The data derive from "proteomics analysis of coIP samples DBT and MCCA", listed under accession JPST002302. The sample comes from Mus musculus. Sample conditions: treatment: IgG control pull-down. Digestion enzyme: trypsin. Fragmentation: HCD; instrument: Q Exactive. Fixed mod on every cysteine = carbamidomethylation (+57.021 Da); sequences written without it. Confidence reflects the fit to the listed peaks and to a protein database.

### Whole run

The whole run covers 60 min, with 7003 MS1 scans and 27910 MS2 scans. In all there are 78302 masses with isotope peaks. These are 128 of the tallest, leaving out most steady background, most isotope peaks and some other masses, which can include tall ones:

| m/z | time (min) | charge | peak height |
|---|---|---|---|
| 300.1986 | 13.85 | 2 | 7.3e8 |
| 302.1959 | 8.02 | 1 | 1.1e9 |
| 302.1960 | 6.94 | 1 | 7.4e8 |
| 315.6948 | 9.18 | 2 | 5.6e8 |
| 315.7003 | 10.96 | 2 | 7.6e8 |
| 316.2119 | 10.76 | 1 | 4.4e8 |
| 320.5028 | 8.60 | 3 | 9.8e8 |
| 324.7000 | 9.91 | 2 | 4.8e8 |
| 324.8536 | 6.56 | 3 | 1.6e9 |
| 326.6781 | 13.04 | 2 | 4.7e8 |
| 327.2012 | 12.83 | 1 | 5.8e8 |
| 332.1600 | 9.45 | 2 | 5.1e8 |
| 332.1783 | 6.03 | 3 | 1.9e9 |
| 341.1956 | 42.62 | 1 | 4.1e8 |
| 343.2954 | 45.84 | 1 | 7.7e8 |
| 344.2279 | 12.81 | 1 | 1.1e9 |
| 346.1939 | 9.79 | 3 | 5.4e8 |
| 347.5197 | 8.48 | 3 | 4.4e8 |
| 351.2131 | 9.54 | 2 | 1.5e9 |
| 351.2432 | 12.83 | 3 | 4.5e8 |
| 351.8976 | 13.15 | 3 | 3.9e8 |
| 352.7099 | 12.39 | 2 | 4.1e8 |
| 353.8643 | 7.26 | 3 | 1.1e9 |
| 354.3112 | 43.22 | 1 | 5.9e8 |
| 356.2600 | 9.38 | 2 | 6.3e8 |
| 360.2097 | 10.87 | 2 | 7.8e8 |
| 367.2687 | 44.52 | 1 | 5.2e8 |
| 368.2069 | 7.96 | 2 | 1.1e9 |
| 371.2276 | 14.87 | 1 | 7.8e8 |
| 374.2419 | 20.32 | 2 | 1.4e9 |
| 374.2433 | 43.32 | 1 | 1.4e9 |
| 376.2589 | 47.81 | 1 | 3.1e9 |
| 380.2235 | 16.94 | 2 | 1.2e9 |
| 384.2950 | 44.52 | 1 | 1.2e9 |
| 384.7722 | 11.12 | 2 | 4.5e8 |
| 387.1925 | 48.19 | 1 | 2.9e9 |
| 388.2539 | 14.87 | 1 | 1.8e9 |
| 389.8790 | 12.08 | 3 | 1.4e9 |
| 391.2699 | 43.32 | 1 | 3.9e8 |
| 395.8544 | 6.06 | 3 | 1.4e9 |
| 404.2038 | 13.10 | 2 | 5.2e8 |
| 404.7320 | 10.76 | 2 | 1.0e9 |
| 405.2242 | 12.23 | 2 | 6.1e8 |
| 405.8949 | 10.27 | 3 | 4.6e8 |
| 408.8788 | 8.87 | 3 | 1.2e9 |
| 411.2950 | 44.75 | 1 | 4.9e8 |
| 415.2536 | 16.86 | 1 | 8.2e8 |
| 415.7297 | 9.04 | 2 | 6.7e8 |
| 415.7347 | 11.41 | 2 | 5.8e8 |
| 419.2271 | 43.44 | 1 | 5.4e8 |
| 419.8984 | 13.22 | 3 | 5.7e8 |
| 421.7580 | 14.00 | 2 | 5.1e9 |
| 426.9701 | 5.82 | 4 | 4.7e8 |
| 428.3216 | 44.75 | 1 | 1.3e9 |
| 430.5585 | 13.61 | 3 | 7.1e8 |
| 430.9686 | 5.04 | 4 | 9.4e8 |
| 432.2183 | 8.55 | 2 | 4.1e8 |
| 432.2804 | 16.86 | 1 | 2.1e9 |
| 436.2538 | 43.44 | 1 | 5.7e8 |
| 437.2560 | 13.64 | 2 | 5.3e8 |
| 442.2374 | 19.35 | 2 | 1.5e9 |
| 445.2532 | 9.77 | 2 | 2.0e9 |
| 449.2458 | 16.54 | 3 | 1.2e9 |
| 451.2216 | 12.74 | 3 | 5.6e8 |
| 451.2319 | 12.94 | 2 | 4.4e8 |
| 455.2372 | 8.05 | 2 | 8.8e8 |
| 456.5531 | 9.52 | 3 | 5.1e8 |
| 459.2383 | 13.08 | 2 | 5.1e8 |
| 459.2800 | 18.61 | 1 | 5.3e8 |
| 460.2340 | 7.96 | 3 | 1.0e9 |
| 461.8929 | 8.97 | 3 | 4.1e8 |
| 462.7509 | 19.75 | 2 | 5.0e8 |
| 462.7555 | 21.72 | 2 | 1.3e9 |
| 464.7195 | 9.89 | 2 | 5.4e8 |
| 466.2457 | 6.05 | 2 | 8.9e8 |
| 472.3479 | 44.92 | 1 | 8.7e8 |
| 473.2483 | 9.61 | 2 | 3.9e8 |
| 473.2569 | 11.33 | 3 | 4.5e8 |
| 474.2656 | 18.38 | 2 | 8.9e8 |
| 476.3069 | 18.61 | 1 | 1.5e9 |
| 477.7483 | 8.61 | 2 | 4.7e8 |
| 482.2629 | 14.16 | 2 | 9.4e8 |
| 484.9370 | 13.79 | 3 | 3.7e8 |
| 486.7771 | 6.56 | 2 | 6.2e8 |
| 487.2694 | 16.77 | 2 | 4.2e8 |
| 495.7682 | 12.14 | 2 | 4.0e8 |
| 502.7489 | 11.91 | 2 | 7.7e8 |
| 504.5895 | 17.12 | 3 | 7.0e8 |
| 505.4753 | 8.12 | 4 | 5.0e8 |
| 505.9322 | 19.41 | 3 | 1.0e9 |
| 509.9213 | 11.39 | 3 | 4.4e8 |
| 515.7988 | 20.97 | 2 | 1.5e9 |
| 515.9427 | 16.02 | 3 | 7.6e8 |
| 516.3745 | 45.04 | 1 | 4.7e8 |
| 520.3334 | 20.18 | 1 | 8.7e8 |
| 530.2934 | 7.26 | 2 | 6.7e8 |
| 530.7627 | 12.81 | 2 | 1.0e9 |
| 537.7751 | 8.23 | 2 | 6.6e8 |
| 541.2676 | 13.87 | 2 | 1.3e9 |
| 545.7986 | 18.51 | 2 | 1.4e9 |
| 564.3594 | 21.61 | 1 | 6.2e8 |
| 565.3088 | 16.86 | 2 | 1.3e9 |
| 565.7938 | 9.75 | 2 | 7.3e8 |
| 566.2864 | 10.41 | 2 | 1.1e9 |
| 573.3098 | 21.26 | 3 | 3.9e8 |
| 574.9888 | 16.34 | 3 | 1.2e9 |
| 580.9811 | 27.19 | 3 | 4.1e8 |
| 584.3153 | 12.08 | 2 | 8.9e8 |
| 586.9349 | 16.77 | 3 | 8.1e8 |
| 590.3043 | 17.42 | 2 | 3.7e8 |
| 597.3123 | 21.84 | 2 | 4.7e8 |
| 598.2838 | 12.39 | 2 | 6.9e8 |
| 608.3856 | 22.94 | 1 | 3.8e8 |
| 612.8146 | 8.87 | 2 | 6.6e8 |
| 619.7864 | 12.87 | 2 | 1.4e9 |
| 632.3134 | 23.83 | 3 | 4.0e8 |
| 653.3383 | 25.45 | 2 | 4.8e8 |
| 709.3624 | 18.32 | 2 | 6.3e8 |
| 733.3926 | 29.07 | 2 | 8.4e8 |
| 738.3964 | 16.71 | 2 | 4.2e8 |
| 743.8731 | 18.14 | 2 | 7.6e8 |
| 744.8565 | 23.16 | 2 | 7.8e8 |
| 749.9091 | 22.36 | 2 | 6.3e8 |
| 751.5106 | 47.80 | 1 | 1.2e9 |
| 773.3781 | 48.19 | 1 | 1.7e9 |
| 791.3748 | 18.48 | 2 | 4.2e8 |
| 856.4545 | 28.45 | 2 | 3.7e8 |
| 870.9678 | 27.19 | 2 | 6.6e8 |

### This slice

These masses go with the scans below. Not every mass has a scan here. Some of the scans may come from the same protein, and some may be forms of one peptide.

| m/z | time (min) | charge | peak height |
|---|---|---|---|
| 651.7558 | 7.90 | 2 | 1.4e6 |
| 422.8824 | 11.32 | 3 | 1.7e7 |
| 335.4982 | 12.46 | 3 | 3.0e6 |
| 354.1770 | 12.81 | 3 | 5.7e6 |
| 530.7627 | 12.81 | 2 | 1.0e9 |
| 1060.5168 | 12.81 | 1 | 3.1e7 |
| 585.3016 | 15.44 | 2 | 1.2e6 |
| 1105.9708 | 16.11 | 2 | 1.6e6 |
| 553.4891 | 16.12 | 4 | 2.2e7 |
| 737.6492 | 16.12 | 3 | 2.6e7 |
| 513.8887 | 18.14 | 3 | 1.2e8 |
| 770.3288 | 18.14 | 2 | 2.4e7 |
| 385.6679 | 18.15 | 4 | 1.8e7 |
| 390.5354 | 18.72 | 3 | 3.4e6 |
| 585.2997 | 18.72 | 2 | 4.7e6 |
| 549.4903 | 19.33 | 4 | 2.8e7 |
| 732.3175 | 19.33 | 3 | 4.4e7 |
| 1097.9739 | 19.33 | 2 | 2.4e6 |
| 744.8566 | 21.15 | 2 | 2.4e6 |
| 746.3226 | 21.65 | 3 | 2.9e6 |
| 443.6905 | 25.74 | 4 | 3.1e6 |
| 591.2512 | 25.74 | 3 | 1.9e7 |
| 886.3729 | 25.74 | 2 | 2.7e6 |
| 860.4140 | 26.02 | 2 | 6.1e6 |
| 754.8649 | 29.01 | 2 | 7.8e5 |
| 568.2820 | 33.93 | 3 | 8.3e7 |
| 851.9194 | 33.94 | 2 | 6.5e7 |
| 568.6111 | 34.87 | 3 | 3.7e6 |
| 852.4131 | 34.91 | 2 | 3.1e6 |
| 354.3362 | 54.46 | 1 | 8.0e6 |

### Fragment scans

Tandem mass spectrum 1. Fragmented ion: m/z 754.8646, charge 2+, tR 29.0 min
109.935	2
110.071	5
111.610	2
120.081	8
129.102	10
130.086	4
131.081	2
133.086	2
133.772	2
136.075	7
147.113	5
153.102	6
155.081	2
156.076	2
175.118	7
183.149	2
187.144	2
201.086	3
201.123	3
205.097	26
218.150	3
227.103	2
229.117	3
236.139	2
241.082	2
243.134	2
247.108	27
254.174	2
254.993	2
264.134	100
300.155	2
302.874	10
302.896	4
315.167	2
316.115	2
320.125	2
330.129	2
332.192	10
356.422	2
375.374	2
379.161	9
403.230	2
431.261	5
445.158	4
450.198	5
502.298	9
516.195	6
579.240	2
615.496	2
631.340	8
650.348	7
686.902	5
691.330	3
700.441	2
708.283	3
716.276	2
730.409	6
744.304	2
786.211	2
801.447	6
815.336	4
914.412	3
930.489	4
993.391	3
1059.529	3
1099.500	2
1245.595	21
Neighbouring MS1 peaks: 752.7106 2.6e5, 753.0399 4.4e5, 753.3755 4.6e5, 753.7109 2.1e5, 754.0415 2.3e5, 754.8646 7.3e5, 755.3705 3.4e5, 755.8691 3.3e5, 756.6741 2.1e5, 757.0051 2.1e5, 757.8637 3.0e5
Assigned peaks: no assignments
Top candidate: no peptide assigned

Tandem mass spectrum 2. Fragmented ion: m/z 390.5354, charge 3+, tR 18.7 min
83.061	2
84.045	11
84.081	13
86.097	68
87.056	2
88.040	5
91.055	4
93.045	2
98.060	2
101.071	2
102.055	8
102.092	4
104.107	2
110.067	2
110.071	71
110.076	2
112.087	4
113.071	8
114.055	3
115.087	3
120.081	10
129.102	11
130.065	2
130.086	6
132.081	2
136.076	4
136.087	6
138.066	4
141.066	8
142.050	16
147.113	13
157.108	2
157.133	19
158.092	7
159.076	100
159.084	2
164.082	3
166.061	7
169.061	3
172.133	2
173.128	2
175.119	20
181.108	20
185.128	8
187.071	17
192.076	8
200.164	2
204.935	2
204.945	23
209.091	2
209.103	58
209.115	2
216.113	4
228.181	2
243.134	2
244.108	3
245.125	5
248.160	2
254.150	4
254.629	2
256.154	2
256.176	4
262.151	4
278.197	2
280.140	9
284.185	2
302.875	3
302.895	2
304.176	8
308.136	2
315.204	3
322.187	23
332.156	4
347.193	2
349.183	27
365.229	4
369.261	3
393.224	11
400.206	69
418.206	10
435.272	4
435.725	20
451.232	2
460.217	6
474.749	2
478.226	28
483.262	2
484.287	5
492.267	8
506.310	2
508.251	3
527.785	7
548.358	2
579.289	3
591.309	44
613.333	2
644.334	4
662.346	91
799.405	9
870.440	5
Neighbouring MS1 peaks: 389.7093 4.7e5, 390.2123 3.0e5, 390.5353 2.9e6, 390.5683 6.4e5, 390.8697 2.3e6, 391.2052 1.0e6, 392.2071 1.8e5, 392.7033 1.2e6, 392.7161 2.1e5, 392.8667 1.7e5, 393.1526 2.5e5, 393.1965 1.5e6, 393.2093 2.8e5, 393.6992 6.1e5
Assigned peaks:
immonium L/I 86.097
a1 88.040
immonium H 110.071
immonium R-NH3 112.087
y1-H2O 157.108
int(AL-CO) 157.133
y1-NH3 158.092
a2 159.076
b2-H2O 169.061
y1 175.119
int(AH-CO) 181.108
int(AL) 185.128
b2 187.071
int(AH) 209.103
int(LQ[+0.9840]) 243.134
y2-NH3 245.125
b5(2+) 254.629
y2 262.151
int(AHA) 280.140
int(LAH) 322.187
y3-NH3 332.156
y3 349.183
int(ALAH) 393.224
y7(2+) 400.206
y8(2+) 435.725
int(HALQ[+0.9840]) 451.232
y4-H2O 460.217
y4 478.226
y9-H2O(2+) 483.262
y9(2+) 492.267
b5 508.251
y10(2+) 527.785
b6 579.289
y5 591.309
y6-H2O 644.334
y6 662.346
y7 799.405
y8 870.440
Top candidate: N[+0.9840]ALAHALQ[+0.9840]SSR
Probability: 99%
Not ruled out: none found

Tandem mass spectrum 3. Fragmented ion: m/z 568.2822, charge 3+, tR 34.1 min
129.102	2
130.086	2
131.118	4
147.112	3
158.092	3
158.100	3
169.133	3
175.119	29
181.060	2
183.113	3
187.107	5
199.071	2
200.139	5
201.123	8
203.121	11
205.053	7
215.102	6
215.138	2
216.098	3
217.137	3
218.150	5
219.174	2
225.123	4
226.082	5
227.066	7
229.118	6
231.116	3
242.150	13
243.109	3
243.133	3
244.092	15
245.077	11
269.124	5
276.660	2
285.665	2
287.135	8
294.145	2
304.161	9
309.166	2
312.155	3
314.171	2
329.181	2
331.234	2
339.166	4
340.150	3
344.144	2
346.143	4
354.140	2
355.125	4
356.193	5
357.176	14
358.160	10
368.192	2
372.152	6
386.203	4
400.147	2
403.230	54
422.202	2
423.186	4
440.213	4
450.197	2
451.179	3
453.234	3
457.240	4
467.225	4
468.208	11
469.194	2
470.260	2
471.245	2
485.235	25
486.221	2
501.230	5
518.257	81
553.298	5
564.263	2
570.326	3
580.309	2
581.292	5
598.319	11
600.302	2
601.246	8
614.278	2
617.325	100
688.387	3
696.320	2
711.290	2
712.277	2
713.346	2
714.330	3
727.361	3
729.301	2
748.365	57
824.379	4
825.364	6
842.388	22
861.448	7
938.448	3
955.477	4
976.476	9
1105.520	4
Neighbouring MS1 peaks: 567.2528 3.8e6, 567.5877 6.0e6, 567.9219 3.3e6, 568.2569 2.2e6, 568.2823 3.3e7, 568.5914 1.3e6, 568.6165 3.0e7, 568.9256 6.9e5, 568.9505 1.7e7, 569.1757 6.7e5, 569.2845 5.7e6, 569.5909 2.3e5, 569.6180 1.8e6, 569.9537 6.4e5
Assigned peaks:
y1-NH3 158.092
y1 175.119
int(VD-CO) 187.107
int(DL-CO) 201.123
int(MV-CO) 203.121
int(VD) 215.102
int(EI-CO) 215.138
int(NE-CO) 216.098
b2-NH3 225.123
int(NE-H2O) 226.082
int(ED-H2O) 227.066
int(DL) 229.118
int(MV) 231.116
b2 242.150
int(QN) 243.109
int(EI) 243.133
int(NE) 244.092
int(ED) 245.077
y2-NH3 287.135
y2 304.161
y5(2+) 309.166
int(VDV) 314.171
b3-NH3 339.166
int(IED-H2O) 340.150
int(DVE) 344.144
int(MVD) 346.143
int(QNE-H2O) 354.140
b3 356.193
int(NEI) 357.176
int(IED) 358.160
int(QNE) 372.152
y3-NH3 386.203
y3 403.230
a4 457.240
b4-H2O 467.225
b4-NH3 468.208
int(IEDL) 471.245
b4 485.235
int(NEIE) 486.221
y4-NH3 501.230
y4 518.257
a5 570.326
b5-H2O 580.309
b5-NH3 581.292
b5 598.319
y5-NH3 600.302
y5 617.325
b6 727.361
y6 748.365
b7-H2O 824.379
b7-NH3 825.364
b7 842.388
y7 861.448
b8-NH3 938.448
b8 955.477
y8 976.476
y9 1105.520
Top candidate: LQNEIEDLMVDVER
Probability: 99%
Not ruled out: none found

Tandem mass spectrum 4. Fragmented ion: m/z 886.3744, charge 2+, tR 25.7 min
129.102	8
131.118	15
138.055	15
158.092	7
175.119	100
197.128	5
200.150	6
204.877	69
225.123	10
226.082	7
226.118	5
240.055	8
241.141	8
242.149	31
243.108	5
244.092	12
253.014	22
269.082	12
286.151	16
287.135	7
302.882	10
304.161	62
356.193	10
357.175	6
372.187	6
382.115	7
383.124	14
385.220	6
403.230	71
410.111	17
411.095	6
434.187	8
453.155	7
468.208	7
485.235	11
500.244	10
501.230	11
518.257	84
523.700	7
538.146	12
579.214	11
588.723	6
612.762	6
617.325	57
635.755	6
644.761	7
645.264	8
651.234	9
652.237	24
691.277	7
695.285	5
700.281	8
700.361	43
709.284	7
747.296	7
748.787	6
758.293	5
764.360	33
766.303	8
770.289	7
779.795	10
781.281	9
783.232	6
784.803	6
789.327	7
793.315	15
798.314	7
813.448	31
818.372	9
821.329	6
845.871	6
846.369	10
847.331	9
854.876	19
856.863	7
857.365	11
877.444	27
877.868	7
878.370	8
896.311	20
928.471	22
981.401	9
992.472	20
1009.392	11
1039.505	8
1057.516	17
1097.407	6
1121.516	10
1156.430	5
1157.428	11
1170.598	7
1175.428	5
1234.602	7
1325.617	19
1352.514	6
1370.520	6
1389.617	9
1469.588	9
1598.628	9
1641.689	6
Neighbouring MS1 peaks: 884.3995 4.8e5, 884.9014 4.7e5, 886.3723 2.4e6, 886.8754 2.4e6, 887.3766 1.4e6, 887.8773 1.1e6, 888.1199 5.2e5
Relative to scan 3, the neutral mass is about 68.91 Da heavier. The peaks in common include scan 3's b2, b3, y1, y2, y3, y4 and y5.
Assigned peaks:
y1-NH3 158.092
y1 175.119
b2-NH3 225.123
b2 242.149
int(QN) 243.108
y2-H2O 286.151
y2-NH3 287.135
y2 304.161
b3 356.193
y3-H2O 385.220
y3 403.230
y4-H2O 500.244
y4-NH3 501.230
y4 518.257
b4 538.146
y5 617.325
b5 651.234
y6-CH4SO 700.361
y6 764.360
y7-CH4SO 813.448
y7 877.444
y8-CH4SO 928.471
y8 992.472
y9-CH4SO 1057.516
y9 1121.516
y10-CH4SO 1170.598
y10 1234.602
Top candidate: LQNEIEDLM[+15.9949]VDVER and an iron(III) ion in place of three protons (+52.911 Da), position not fixed by the fragments
Probability: 90%
Not ruled out: none found

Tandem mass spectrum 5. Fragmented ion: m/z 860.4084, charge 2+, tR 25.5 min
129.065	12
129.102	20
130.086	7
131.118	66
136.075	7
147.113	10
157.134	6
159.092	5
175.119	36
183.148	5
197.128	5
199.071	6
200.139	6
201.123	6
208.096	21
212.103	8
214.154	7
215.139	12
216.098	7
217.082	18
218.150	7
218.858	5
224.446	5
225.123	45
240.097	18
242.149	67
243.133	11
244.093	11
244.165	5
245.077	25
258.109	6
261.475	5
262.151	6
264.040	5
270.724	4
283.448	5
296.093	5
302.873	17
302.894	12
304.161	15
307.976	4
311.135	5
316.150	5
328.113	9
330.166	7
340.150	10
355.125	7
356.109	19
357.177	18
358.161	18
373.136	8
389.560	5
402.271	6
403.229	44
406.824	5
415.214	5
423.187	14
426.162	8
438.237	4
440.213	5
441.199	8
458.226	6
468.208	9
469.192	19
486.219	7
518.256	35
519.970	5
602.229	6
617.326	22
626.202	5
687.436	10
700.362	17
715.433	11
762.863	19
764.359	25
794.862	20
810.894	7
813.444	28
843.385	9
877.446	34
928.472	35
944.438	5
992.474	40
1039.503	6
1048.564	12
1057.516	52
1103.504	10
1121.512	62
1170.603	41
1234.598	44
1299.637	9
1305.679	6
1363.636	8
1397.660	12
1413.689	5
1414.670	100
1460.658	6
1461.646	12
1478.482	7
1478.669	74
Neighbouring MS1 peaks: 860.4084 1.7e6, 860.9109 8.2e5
Against scan 3, the neutral mass is about 16.98 Da heavier. Recurring here: scan 3's b2, y1, y2, y3, y4 and y5.
Assigned peaks:
y1 175.119
a2 214.154
int(EI-CO) 215.139
int(QN[+0.9840]-CO) 216.098
int(N[+0.9840]E-CO) 217.082
b2-NH3 225.123
b2 242.149
int(EI) 243.133
int(QN[+0.9840]) 244.093
int(N[+0.9840]E) 245.077
y2 304.161
b3-NH3 340.150
int(QN[+0.9840]E-H2O) 355.125
b3 357.177
int(N[+0.9840]EI) 358.161
int(QN[+0.9840]E) 373.136
y3 403.229
a4 458.226
b4-H2O 468.208
b4-NH3 469.192
b4 486.219
y4 518.256
y5 617.326
y6-CH4SO 700.362
y6 764.359
y13-H2O(2+) 794.862
y7-CH4SO 813.444
y7 877.446
y8-CH4SO 928.472
y8 992.474
y9-CH4SO 1057.516
y9 1121.512
y10-CH4SO 1170.603
y10 1234.598
y11-CH4SO 1299.637
y11 1363.636
y12-CH4SO 1414.670
y12-H2O 1460.658
y12-NH3 1461.646
y12 1478.669
Top candidate: LQN[+0.9840]EIEDLM[+15.9949]VDVER
Probability: 99%
Not ruled out: none found

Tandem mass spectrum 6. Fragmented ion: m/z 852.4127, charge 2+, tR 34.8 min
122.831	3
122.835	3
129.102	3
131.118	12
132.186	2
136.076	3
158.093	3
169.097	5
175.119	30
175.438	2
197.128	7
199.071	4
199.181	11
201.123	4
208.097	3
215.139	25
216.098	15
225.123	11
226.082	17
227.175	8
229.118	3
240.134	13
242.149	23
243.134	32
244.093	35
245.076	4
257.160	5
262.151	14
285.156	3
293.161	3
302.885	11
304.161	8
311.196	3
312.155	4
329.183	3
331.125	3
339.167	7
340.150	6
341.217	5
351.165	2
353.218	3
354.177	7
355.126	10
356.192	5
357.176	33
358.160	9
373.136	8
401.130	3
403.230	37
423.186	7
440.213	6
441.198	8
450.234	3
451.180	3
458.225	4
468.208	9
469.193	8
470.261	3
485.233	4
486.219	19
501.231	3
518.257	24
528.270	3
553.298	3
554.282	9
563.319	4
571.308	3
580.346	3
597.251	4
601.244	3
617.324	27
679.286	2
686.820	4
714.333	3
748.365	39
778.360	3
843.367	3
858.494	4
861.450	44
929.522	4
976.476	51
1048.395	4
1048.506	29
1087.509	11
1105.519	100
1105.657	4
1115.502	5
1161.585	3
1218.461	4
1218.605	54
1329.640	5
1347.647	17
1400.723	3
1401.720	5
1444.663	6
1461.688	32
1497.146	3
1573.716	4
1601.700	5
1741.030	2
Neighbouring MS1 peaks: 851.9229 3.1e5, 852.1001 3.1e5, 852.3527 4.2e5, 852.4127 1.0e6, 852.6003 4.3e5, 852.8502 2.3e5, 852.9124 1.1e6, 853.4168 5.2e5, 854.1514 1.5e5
Compared with scan 3, this peptide measures about 0.99 Da heavier. Shared peaks include scan 3's y2, y3, y4, y5, y6, y7, y8 and y9. Moved by the same mass: that scan's b2 to 243.134, b3 to 357.176, b4 to 486.219, b7 to 843.367.
Assigned peaks:
y1-NH3 158.093
y1 175.119
int(DL-CO) 201.123
a2 215.139
int(Q[+0.9840]N-CO) 216.098
b2-H2O 225.123
int(DL) 229.118
b2 243.134
int(Q[+0.9840]N) 244.093
int(ED) 245.076
y2 304.161
a3 329.183
b3-H2O 339.167
b3-NH3 340.150
int(Q[+0.9840]NE-H2O) 355.126
b3 357.176
int(IED) 358.160
int(Q[+0.9840]NE) 373.136
y3 403.230
a4 458.225
b4-H2O 468.208
b4-NH3 469.193
b4 486.219
y4-NH3 501.231
y4 518.257
y5 617.324
y6 748.365
b7 843.367
y7 861.450
y8 976.476
y9 1105.519
y10 1218.605
y11-H2O 1329.640
y11 1347.647
y12-NH3 1444.663
y12 1461.688
y13-NH3 1573.716
Top candidate: LQ[+0.9840]NEIEDLMVDVER
Probability: 98%
Not ruled out: none found

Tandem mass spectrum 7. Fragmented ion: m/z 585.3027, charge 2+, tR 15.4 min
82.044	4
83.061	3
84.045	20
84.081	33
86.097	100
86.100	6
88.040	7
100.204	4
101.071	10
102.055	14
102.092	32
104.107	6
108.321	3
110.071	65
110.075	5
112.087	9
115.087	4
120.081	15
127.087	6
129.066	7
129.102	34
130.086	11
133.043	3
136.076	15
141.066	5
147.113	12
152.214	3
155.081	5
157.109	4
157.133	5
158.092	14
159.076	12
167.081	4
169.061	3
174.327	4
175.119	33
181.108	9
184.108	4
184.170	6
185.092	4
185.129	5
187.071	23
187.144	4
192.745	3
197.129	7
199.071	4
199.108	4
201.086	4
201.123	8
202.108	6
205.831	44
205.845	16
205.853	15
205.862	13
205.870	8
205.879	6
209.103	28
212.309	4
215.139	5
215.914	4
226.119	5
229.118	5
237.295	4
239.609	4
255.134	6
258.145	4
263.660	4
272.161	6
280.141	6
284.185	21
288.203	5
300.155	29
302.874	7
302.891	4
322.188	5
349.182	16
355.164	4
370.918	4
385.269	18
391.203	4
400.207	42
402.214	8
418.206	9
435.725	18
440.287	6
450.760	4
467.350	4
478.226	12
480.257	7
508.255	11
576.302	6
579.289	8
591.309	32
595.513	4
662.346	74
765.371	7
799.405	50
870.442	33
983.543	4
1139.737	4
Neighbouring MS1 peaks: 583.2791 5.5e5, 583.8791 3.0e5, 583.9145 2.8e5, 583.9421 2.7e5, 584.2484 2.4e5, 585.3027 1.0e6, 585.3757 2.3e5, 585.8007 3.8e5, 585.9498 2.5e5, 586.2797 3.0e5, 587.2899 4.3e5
The same neutral mass as scan 2, in a different charge state, but 3 min earlier. Recurring here: scan 2's y3, y4, y5, y6, y7, y7(2+), y8 and y8(2+).
Assigned peaks:
immonium L/I 86.097
a1 88.040
immonium H 110.071
immonium R-NH3 112.087
y1-H2O 157.109
int(AL-CO) 157.133
y1-NH3 158.092
a2 159.076
b2-H2O 169.061
y1 175.119
int(AH-CO) 181.108
int(AL) 185.129
b2 187.071
int(AH) 209.103
a3 272.161
int(AHA) 280.141
b3 300.155
int(LAH) 322.188
y3 349.182
y7-H2O(2+) 391.203
y7(2+) 400.207
y8(2+) 435.725
y4 478.226
a5 480.257
b5 508.255
b6 579.289
y5 591.309
y6 662.346
y7 799.405
y8 870.442
Top candidate: N[+0.9840]ALAHALQ[+0.9840]SSR
Probability: 98%
Not ruled out: none found

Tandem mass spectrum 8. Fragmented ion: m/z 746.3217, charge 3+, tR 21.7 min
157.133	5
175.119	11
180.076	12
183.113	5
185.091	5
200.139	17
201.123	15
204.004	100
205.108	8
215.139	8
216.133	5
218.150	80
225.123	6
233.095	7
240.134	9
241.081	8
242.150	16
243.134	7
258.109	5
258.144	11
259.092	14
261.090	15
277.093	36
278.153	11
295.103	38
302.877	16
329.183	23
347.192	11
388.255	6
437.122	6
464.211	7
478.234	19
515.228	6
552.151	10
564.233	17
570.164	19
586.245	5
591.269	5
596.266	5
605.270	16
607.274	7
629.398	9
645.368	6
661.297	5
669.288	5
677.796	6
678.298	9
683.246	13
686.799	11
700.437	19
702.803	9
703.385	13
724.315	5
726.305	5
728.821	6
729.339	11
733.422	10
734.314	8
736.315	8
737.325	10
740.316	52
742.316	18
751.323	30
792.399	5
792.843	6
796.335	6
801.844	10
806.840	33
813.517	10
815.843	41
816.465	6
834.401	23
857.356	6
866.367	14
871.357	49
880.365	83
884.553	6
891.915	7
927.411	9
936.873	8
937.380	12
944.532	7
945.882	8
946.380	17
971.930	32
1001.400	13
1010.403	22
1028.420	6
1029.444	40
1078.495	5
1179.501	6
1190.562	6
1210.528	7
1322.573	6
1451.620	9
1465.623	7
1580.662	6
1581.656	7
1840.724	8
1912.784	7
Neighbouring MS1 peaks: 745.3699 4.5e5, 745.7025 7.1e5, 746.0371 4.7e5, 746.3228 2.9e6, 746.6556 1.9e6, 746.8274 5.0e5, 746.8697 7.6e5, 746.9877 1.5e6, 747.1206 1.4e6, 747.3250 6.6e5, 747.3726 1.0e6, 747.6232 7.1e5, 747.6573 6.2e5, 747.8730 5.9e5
Assigned peaks:
b1 180.076
y2-H2O 200.139
y2-NH3 201.123
y2 218.150
int(EM-CO) 233.095
int(EE-H2O) 241.081
int(EQ) 258.109
int(EE) 259.092
int(EM) 261.090
b2-H2O 277.093
b2 295.103
y3-H2O 329.183
y3 347.192
b3-H2O 437.122
y4 478.234
b4-H2O 552.151
b4 570.164
b9-H2O(2+) 596.266
b9(2+) 605.270
y5 607.274
b10-H2O(2+) 677.796
b10-H2O(2+) iso1 678.298
b5 683.246
b10(2+) 686.799
y6 736.315
prec-H2O(3+) 740.316
b11-H2O(2+) 742.316
b11(2+) 751.323
b6 796.335
b12-H2O(2+) 806.840
b12(2+) 815.843
y13(2+) 834.401
b13-H2O(2+) 871.357
b13(2+) 880.365
y14(2+) 891.915
b14-H2O(2+) 936.873
b14-NH3(2+) 937.380
b14(2+) 945.882
b14(2+) iso1 946.380
y15(2+) 971.930
b15-H2O(2+) 1001.400
b15(2+) 1010.403
y8 1028.420
y16(2+) 1029.444
Top candidate: [+42.0106]-HDCDLLREQYEEEMEAK
Probability: 85%
Not ruled out: anything else (15%)

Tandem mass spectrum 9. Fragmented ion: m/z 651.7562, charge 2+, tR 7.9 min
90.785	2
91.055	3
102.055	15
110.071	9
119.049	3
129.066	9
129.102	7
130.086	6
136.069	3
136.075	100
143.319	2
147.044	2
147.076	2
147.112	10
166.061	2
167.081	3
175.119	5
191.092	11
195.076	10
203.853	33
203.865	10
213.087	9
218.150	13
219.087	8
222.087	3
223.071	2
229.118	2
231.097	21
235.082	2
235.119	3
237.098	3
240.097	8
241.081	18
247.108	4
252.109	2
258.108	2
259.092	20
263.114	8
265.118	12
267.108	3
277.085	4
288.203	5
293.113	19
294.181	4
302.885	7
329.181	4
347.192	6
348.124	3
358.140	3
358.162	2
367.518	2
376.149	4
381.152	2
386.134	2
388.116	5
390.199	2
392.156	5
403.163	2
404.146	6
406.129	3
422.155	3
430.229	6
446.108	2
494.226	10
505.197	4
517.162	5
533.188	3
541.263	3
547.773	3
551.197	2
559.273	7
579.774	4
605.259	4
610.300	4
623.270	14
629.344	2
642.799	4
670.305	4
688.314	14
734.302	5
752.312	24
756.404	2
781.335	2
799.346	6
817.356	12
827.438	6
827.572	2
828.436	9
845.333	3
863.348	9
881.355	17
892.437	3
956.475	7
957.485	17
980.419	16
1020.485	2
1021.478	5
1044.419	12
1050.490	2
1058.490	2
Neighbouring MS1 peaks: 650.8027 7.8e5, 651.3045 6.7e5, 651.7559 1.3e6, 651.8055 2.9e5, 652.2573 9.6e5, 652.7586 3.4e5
Assigned peaks:
a1 102.055
y1-H2O 129.102
y1-NH3 130.086
immonium Y 136.075
y1 147.112
y2 218.150
a2 231.097
b2-H2O 241.081
b2 259.092
int(Q[+0.9840]Y-CO) 265.118
int(EM[+15.9949]) 277.085
int(Q[+0.9840]Y) 293.113
y3-H2O 329.181
y3 347.192
int(M[+15.9949]EA) 348.124
int(EEM[+15.9949]-H2O) 388.116
b3-H2O 404.146
int(EEM[+15.9949]) 406.129
b3 422.155
y4-CH4SO 430.229
y4 494.226
b4-H2O 533.188
b4 551.197
y5-CH4SO 559.273
y5-H2O 605.259
y5 623.270
y6-CH4SO 688.314
y6-H2O 734.302
y6 752.312
y7-CH4SO 817.356
y7-H2O 863.348
y7 881.355
y8-CH4SO 980.419
y8 1044.419
Top candidate: EQ[+0.9840]YEEEM[+15.9949]EAK
Probability: 98%
Not ruled out: none found

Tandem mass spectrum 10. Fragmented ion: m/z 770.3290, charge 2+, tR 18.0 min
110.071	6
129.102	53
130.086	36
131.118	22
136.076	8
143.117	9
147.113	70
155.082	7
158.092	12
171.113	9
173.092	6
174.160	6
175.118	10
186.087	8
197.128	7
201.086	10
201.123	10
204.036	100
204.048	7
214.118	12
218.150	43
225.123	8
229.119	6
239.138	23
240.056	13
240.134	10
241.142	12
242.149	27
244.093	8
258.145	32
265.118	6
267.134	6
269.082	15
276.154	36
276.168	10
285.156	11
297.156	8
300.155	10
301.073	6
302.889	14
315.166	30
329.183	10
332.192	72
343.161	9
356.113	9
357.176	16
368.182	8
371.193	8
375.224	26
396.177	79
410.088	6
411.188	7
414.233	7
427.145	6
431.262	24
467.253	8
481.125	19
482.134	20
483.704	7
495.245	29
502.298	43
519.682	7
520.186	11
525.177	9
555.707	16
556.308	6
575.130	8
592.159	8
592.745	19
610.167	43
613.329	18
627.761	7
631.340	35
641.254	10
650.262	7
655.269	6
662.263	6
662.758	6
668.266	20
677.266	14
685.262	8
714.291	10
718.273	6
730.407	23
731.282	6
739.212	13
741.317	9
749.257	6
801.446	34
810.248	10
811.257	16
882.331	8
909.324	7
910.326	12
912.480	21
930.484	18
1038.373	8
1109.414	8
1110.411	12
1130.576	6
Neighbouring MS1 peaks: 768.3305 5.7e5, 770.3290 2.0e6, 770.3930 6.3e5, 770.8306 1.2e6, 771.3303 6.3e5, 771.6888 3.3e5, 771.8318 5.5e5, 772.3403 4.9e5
Assigned peaks:
y1-H2O 129.102
y1-NH3 130.086
y1 147.113
y2-NH3 201.123
y2 218.150
b2-NH3 225.123
b2 242.149
int(AVN) 285.156
int(EAV) 300.155
y3-NH3 315.166
y3 332.192
int(AVEA) 371.193
b3 410.088
y4-NH3 414.233
y4 431.262
b4 481.125
y5 502.298
b5-H2O 592.159
b5 610.167
y6-H2O 613.329
y6 631.340
y7 730.407
b6 739.212
y8 801.446
b7 810.248
b8 909.324
y9-H2O 912.480
y9 930.484
y11 1130.576
Top candidate: LQDAEEAVEAVNAK with an iron(III) ion in place of three protons (+52.911 Da) (unlocalised)
Probability: 90%
Not ruled out: none found

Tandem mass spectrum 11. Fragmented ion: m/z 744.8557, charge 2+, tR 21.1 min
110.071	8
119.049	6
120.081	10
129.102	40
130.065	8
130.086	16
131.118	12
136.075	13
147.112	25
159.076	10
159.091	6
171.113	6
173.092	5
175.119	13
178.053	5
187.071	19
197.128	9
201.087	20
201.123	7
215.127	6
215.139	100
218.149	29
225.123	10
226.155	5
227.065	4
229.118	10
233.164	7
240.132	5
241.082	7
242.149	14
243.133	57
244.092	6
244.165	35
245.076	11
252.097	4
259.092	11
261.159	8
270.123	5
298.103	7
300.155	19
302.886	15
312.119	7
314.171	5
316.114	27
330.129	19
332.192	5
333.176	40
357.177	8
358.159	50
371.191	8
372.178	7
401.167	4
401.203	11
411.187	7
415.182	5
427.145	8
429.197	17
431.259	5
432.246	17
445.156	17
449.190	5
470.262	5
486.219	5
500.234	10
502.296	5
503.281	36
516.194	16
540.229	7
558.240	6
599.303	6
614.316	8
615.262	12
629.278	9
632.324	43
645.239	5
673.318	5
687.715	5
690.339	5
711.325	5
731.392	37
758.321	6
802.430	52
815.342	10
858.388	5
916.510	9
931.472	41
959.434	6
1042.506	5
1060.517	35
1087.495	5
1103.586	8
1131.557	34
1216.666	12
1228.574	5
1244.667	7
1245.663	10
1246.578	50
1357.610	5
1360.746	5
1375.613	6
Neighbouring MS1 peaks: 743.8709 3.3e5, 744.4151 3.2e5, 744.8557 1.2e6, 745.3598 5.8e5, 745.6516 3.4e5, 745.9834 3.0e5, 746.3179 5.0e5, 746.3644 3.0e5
Assigned peaks:
y1-H2O 129.102
y1-NH3 130.086
y1 147.112
int(DA-CO) 159.076
int(AV) 171.113
int(AE-CO) 173.092
int(DA) 187.071
int(AE) 201.087
y2-NH3 201.123
a2 215.139
y2 218.149
b2-H2O 225.123
int(VE) 229.118
int(EE-H2O) 241.082
b2 243.133
int(Q[+0.9840]D) 245.076
int(EE) 259.092
int(EAV) 300.155
int(AEE-H2O) 312.119
int(Q[+0.9840]DA) 316.114
int(AEE) 330.129
y3 333.176
int(AVN[+0.9840]A) 357.177
b3 358.159
int(AVEA) 371.191
int(AEEA) 401.167
a4 401.203
b4-H2O 411.187
int(EAVN[+0.9840]) 415.182
b4 429.197
y4 432.246
int(Q[+0.9840]DAE) 445.156
y5 503.281
b5-H2O 540.229
b5 558.240
y6-H2O 614.316
y6 632.324
y7 731.392
b7 758.321
y8 802.430
y9 931.472
y10-H2O 1042.506
y10 1060.517
y11 1131.557
y12-H2O 1228.574
y12 1246.578
y13-H2O 1357.610
y13 1375.613
Top candidate: LQ[+0.9840]DAEEAVEAVN[+0.9840]AK
Probability: 98%
Not ruled out: none found

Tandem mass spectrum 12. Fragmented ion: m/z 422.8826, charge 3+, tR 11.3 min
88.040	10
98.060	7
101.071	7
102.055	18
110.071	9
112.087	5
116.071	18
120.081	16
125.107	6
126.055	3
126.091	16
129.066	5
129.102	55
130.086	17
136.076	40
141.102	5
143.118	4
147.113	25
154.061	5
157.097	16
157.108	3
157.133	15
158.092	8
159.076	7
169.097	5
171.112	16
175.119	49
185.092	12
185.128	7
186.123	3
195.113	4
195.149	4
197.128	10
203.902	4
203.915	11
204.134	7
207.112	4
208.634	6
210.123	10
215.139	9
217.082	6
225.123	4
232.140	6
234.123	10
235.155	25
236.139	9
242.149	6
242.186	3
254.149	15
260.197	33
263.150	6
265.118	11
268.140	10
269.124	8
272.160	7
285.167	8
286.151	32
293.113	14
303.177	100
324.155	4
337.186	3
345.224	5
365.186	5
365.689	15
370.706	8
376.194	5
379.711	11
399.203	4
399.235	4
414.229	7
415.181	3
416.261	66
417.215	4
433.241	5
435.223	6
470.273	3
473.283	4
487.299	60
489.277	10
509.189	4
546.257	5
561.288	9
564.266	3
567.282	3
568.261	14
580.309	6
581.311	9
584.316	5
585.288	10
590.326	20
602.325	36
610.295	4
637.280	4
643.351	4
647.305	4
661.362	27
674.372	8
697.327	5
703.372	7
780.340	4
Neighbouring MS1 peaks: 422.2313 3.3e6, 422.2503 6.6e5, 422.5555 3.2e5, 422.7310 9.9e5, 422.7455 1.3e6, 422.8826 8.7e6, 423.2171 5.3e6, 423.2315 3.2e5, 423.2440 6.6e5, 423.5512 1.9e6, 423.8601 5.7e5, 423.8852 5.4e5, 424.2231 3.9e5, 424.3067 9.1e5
Assigned peaks:
immonium D 88.040
immonium Q 101.071
immonium E 102.055
immonium R-NH3 112.087
a1 116.071
immonium Y 136.076
y1-H2O 157.108
int(AI-CO) 157.133
y1-NH3 158.092
y1 175.119
int(AI) 185.128
y3(2+) 208.634
int(TD) 217.082
int(IQ) 242.149
b2-H2O 254.149
int(YE-CO) 265.118
b2 272.160
y2-H2O 285.167
y2-NH3 286.151
int(YE) 293.113
y2 303.177
b5-H2O(2+) 324.155
y3-NH3 399.235
y3 416.261
b3 435.223
y4-NH3 470.273
y4 487.299
int(YETD) 509.189
b4-H2O 546.257
b4 564.266
y5-H2O 584.316
y5 602.325
b5-H2O 647.305
y6 703.372
b6 780.340
Top candidate: [+42.0106]-TKYETDAIQR
Probability: 80%
Not ruled out: TK[+42.0106]YETDAIQR (15%)
Positional isomers that this scan does not fully resolve.

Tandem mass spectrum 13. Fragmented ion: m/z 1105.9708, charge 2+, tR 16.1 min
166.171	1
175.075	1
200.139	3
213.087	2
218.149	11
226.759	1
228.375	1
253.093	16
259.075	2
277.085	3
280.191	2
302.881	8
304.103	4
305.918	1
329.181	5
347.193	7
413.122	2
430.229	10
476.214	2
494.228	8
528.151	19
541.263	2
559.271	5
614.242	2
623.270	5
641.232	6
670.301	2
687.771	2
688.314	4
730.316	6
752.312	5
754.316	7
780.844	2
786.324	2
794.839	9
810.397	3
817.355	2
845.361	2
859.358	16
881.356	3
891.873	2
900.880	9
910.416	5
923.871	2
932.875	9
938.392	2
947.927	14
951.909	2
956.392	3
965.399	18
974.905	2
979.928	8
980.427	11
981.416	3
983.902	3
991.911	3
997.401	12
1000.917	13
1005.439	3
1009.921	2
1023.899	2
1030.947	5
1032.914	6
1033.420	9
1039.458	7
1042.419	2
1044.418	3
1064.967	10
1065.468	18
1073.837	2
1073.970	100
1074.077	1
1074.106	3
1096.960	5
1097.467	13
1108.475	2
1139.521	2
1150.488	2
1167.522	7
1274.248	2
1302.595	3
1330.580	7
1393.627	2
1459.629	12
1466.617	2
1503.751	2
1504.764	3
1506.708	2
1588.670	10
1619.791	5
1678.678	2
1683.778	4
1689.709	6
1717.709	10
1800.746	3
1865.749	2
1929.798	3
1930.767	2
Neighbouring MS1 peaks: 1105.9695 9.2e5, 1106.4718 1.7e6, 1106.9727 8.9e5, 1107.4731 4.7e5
Compared with scan 8, the neutral mass is about 26.02 Da lighter. The peaks in common include that scan's y2 and y3. Shifted by that mass, divided by the ion's charge: that scan's b14(2+) to 932.875, b15(2+) to 997.401.
Assigned peaks:
y2-H2O 200.139
y2 218.149
b2 253.093
int(EM[+15.9949]-H2O) 259.075
int(EM[+15.9949]) 277.085
y3-H2O 329.181
y3 347.193
b3 413.122
y4-CH4SO 430.229
y4-H2O 476.214
y4 494.228
b4 528.151
y5-CH4SO 559.271
y5 623.270
b5 641.232
y6-CH4SO 688.314
b11(2+) 730.316
y6 752.312
b6 754.316
b12-NH3(2+) 786.324
b12(2+) 794.839
y7-CH4SO 817.355
b13(2+) 859.358
y7 881.356
b7 910.416
b14-H2O(2+) 923.871
b14(2+) 932.875
y15-CH4SO(2+) 947.927
y15(2+) 979.928
y15(2+) iso1 980.427
b15(2+) 997.401
b16-H2O(2+) 1023.899
b16(2+) 1032.914
b16(2+) iso1 1033.420
b8 1039.458
y8 1044.418
prec-CH4SO(2+) 1073.970
prec-H2O(2+) 1096.960
prec-NH3(2+) 1097.467
y9-CH4SO 1108.475
a9 1139.521
b9-NH3 1150.488
b9 1167.522
a10 1302.595
b10 1330.580
y11-CH4SO 1393.627
b11 1459.629
y12-CH4SO 1506.708
b12 1588.670
y13-CH4SO 1619.791
y13 1683.778
a13 1689.709
b13 1717.709
b14-CH4SO 1800.746
b15-CH4SO 1929.798
Top candidate: HDCDLLREQYEEEM[+15.9949]EAK
Probability: 99%
Not ruled out: none found

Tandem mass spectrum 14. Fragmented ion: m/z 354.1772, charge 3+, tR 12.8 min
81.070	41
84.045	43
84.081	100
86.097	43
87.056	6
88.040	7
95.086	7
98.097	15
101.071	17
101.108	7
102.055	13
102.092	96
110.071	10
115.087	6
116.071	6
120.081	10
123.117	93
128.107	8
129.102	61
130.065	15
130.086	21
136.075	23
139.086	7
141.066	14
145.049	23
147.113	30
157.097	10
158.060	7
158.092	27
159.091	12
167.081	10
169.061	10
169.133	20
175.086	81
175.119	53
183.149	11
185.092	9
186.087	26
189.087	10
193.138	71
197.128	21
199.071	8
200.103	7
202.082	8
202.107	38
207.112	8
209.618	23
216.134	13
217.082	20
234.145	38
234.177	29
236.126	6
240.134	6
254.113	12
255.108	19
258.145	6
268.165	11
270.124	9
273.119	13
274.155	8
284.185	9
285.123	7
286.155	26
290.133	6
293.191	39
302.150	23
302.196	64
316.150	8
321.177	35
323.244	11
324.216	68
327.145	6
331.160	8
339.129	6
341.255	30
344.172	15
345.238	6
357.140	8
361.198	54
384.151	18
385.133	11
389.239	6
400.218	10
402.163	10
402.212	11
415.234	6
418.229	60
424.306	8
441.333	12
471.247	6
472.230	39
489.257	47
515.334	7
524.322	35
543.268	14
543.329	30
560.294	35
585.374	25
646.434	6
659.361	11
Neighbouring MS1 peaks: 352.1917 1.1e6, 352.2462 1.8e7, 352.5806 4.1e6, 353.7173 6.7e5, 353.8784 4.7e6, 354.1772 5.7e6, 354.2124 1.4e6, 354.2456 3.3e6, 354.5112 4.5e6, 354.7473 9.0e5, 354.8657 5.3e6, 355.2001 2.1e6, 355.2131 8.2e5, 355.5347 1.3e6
Assigned peaks:
immonium E-H2O 84.045
immonium N 87.056
immonium Q 101.071
immonium E 102.055
a2 158.092
immonium W 159.091
b2-NH3 169.061
y1 175.119
b2 186.087
b3-H2O 255.108
b3 273.119
y2-NH3 344.172
y2 361.198
b4-H2O 384.151
b4-NH3 385.133
b4 402.163
y3-H2O 471.247
y3-NH3 472.230
y3 489.257
y4-NH3 543.268
y4 560.294
y5 659.361
Top candidate: ANSEVAQWR
Probability: 99%
Not ruled out: none found

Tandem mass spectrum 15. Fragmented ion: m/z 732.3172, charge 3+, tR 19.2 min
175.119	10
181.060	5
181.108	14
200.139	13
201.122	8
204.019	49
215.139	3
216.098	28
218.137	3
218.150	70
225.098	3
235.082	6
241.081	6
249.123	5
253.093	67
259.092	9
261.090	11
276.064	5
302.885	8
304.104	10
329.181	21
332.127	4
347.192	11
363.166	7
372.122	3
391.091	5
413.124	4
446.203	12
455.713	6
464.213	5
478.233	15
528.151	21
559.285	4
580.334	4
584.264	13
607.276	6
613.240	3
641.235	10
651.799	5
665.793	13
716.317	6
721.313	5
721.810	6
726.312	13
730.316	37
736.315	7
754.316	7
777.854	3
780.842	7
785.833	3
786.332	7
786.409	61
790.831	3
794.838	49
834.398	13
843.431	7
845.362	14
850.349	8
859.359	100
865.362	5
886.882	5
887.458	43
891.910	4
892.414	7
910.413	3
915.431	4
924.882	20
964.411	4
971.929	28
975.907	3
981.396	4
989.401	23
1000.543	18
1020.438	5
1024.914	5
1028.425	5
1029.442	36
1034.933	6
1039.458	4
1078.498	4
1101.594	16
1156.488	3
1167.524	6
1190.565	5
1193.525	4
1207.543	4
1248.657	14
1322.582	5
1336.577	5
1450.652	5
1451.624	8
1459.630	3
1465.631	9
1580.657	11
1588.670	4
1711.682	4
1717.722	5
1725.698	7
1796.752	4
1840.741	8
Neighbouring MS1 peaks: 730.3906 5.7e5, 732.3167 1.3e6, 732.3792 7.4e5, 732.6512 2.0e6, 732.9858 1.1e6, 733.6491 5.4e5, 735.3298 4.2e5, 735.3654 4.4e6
Against scan 13, the neutral mass is about 16.00 Da lighter. Recurring here: that scan's b11, b11(2+), b12, b12(2+), b13, b13(2+), y2 and y3. Shifted by that mass, divided by the ion's charge: that scan's b14(2+) to 924.882, b15(2+) to 989.401, b16(2+) to 1024.914, y4 to 478.233, y5 to 607.276.
Assigned peaks:
y2-H2O 200.139
y2-NH3 201.122
y2 218.150
a2 225.098
b2-H2O 235.082
int(EE-H2O) 241.081
b2 253.093
int(EE) 259.092
int(EM) 261.090
int(DC) 276.064
y3-H2O 329.181
int(MEA) 332.127
y3 347.192
int(DCD) 391.091
b3 413.124
b7(2+) 455.713
y4 478.233
b4 528.151
b9(2+) 584.264
y5 607.276
a5 613.240
b5 641.235
b10(2+) 665.793
y11(2+) 721.313
b11-NH3(2+) 721.810
prec-H2O(3+) 726.312
b11(2+) 730.316
y6 736.315
b6 754.316
y12(2+) 777.854
b12-H2O(2+) 785.833
b12-NH3(2+) 786.332
b12(2+) 794.838
y13(2+) 834.398
b13-H2O(2+) 850.349
b13(2+) 859.359
y7 865.362
y14(2+) 891.910
b7-H2O 892.414
b7 910.413
b14(2+) 924.882
y15(2+) 971.929
b15(2+) 989.401
y16-H2O(2+) 1020.438
b16(2+) 1024.914
y8 1028.425
y16(2+) 1029.442
b8 1039.458
y9 1156.488
b9 1167.524
b11 1459.630
b12 1588.670
b13 1717.722
Top candidate: HDCDLLREQYEEEMEAK
Probability: 99%
Not ruled out: none found

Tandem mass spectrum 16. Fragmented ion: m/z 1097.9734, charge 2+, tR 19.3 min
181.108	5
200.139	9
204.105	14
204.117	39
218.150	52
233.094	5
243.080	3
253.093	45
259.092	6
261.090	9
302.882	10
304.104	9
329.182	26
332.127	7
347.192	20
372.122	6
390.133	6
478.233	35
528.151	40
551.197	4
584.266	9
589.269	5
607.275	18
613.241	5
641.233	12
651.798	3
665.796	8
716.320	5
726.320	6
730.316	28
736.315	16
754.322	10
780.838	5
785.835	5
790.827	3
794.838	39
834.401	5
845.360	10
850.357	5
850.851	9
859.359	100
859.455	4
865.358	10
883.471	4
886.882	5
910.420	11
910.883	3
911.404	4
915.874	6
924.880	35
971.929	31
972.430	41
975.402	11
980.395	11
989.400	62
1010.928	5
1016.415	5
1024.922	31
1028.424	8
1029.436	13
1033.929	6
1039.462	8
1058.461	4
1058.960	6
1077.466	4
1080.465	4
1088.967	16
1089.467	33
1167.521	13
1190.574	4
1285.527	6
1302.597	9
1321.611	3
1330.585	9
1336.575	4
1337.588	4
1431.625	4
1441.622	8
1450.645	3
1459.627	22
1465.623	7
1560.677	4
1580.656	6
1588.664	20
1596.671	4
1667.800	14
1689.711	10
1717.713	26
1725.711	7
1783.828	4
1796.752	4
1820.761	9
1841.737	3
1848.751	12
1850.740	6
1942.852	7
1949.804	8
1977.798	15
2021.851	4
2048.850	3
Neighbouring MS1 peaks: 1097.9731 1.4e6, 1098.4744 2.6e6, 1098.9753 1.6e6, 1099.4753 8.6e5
Same neutral mass as scan 15, at another charge and at about the same time. The peaks in common include scan 15's y4, y5, y6, y7, y8, y13(2+), y15(2+) and y16(2+).
Assigned peaks:
y2-H2O 200.139
y2 218.150
int(EM-CO) 233.094
int(EM-H2O) 243.080
b2 253.093
int(EE) 259.092
int(EM) 261.090
y3-H2O 329.182
int(MEA) 332.127
y3 347.192
int(EEM-H2O) 372.122
int(EEM) 390.133
y4 478.233
b4 528.151
int(YEEE) 551.197
b9(2+) 584.266
y5-H2O 589.269
y5 607.275
a5 613.241
b5 641.233
b10(2+) 665.796
a6 726.320
b11(2+) 730.316
y6 736.315
b6 754.322
b12-H2O(2+) 785.835
b12(2+) 794.838
y13(2+) 834.401
b13-H2O(2+) 850.357
b13-NH3(2+) 850.851
b13(2+) 859.359
y7 865.358
b7 910.420
b14-H2O(2+) 915.874
b14(2+) 924.880
y15(2+) 971.929
y15(2+) iso1 972.430
b15-H2O(2+) 980.395
b15(2+) 989.400
b16-NH3(2+) 1016.415
b16(2+) 1024.922
y8 1028.424
y16(2+) 1029.436
b8 1039.462
prec-H2O(2+) 1088.967
prec-NH3(2+) 1089.467
b9 1167.521
y10 1285.527
a10 1302.597
b10 1330.585
a11 1431.625
y11 1441.622
b11 1459.627
a12 1560.677
b12 1588.664
y13 1667.800
a13 1689.711
b13 1717.713
a14 1820.761
b14 1848.751
y15 1942.852
a15 1949.804
b15 1977.798
b16 2048.850
Top candidate: HDCDLLREQYEEEMEAK
Probability: 99%
Not ruled out: none found

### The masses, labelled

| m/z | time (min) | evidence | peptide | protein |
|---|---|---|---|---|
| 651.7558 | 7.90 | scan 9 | EQ[+0.9840]YEEEM[+15.9949]EAK | Myh6 |
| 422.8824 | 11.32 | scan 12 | [+42.0106]-TKYETDAIQR (site uncertain) | Myh6 (or a close relative) |
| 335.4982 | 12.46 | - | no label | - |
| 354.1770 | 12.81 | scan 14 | ANSEVAQWR | Myh6 (or a close relative) |
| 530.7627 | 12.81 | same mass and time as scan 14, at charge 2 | ANSEVAQWR | Myh6 (or a close relative) |
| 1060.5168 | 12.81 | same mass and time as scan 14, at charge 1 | ANSEVAQWR | Myh6 (or a close relative) |
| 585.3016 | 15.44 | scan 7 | N[+0.9840]ALAHALQ[+0.9840]SSR | Myh6 (or a close relative) |
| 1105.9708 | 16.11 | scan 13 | HDCDLLREQYEEEM[+15.9949]EAK | Myh6 |
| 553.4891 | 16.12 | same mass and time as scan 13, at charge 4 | HDCDLLREQYEEEM[+15.9949]EAK | Myh6 |
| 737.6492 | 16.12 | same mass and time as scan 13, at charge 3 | HDCDLLREQYEEEM[+15.9949]EAK | Myh6 |
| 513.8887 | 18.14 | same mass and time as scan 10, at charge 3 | LQDAEEAVEAVNAK with an iron(III) ion in place of three protons (+52.911 Da) (unlocalised) | Myh6 (or a close relative) |
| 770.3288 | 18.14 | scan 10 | LQDAEEAVEAVNAK with an iron(III) ion in place of three protons (+52.911 Da) (unlocalised) | Myh6 (or a close relative) |
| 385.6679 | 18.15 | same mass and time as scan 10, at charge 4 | LQDAEEAVEAVNAK, carrying an iron(III) ion in place of three protons (+52.911 Da) at an undetermined site | Myh6 (or a close relative) |
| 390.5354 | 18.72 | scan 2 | N[+0.9840]ALAHALQ[+0.9840]SSR | Myh6 (or a close relative) |
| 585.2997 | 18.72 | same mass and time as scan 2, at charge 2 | N[+0.9840]ALAHALQ[+0.9840]SSR | Myh6 (or a close relative) |
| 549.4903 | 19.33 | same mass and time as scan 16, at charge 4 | HDCDLLREQYEEEMEAK | Myh6 |
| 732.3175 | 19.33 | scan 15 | HDCDLLREQYEEEMEAK | Myh6 |
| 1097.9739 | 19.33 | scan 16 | HDCDLLREQYEEEMEAK | Myh6 |
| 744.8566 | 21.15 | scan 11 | LQ[+0.9840]DAEEAVEAVN[+0.9840]AK | Myh6 (or a close relative) |
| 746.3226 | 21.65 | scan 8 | [+42.0106]-HDCDLLREQYEEEMEAK | Myh6 |
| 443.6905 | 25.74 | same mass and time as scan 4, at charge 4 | LQNEIEDLM[+15.9949]VDVER, carrying an iron(III) ion in place of three protons (+52.911 Da) at an undetermined site | Myh6 (or a close relative) |
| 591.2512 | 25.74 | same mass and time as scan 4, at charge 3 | LQNEIEDLM[+15.9949]VDVER with an iron(III) ion in place of three protons (+52.911 Da) (unlocalised) | Myh6 (or a close relative) |
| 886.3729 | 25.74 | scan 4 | LQNEIEDLM[+15.9949]VDVER plus an iron(III) ion in place of three protons (+52.911 Da), site not determined | Myh6 (or a close relative) |
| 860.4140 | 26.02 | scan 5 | LQN[+0.9840]EIEDLM[+15.9949]VDVER | Myh6 (or a close relative) |
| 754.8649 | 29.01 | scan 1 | no label | - |
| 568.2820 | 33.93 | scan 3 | LQNEIEDLMVDVER | Myh6 (or a close relative) |
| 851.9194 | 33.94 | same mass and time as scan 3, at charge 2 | LQNEIEDLMVDVER | Myh6 (or a close relative) |
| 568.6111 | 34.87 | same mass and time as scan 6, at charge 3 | LQ[+0.9840]NEIEDLMVDVER | Myh6 (or a close relative) |
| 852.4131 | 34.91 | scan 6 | LQ[+0.9840]NEIEDLMVDVER | Myh6 (or a close relative) |
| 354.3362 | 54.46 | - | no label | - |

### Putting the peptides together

- Scans 2, 3, 4, 5, 6, 7, 8, 9, 10, 11, 12, 13, 14, 15 and 16: 7 peptides of Myosin-6 (Myh6, Q02566). These scans cover residues 1329-1356, 1366-1384, 1399-1412 and 1423-1436 of its 1938 residues. 5 of the peptides could also come from a close relative.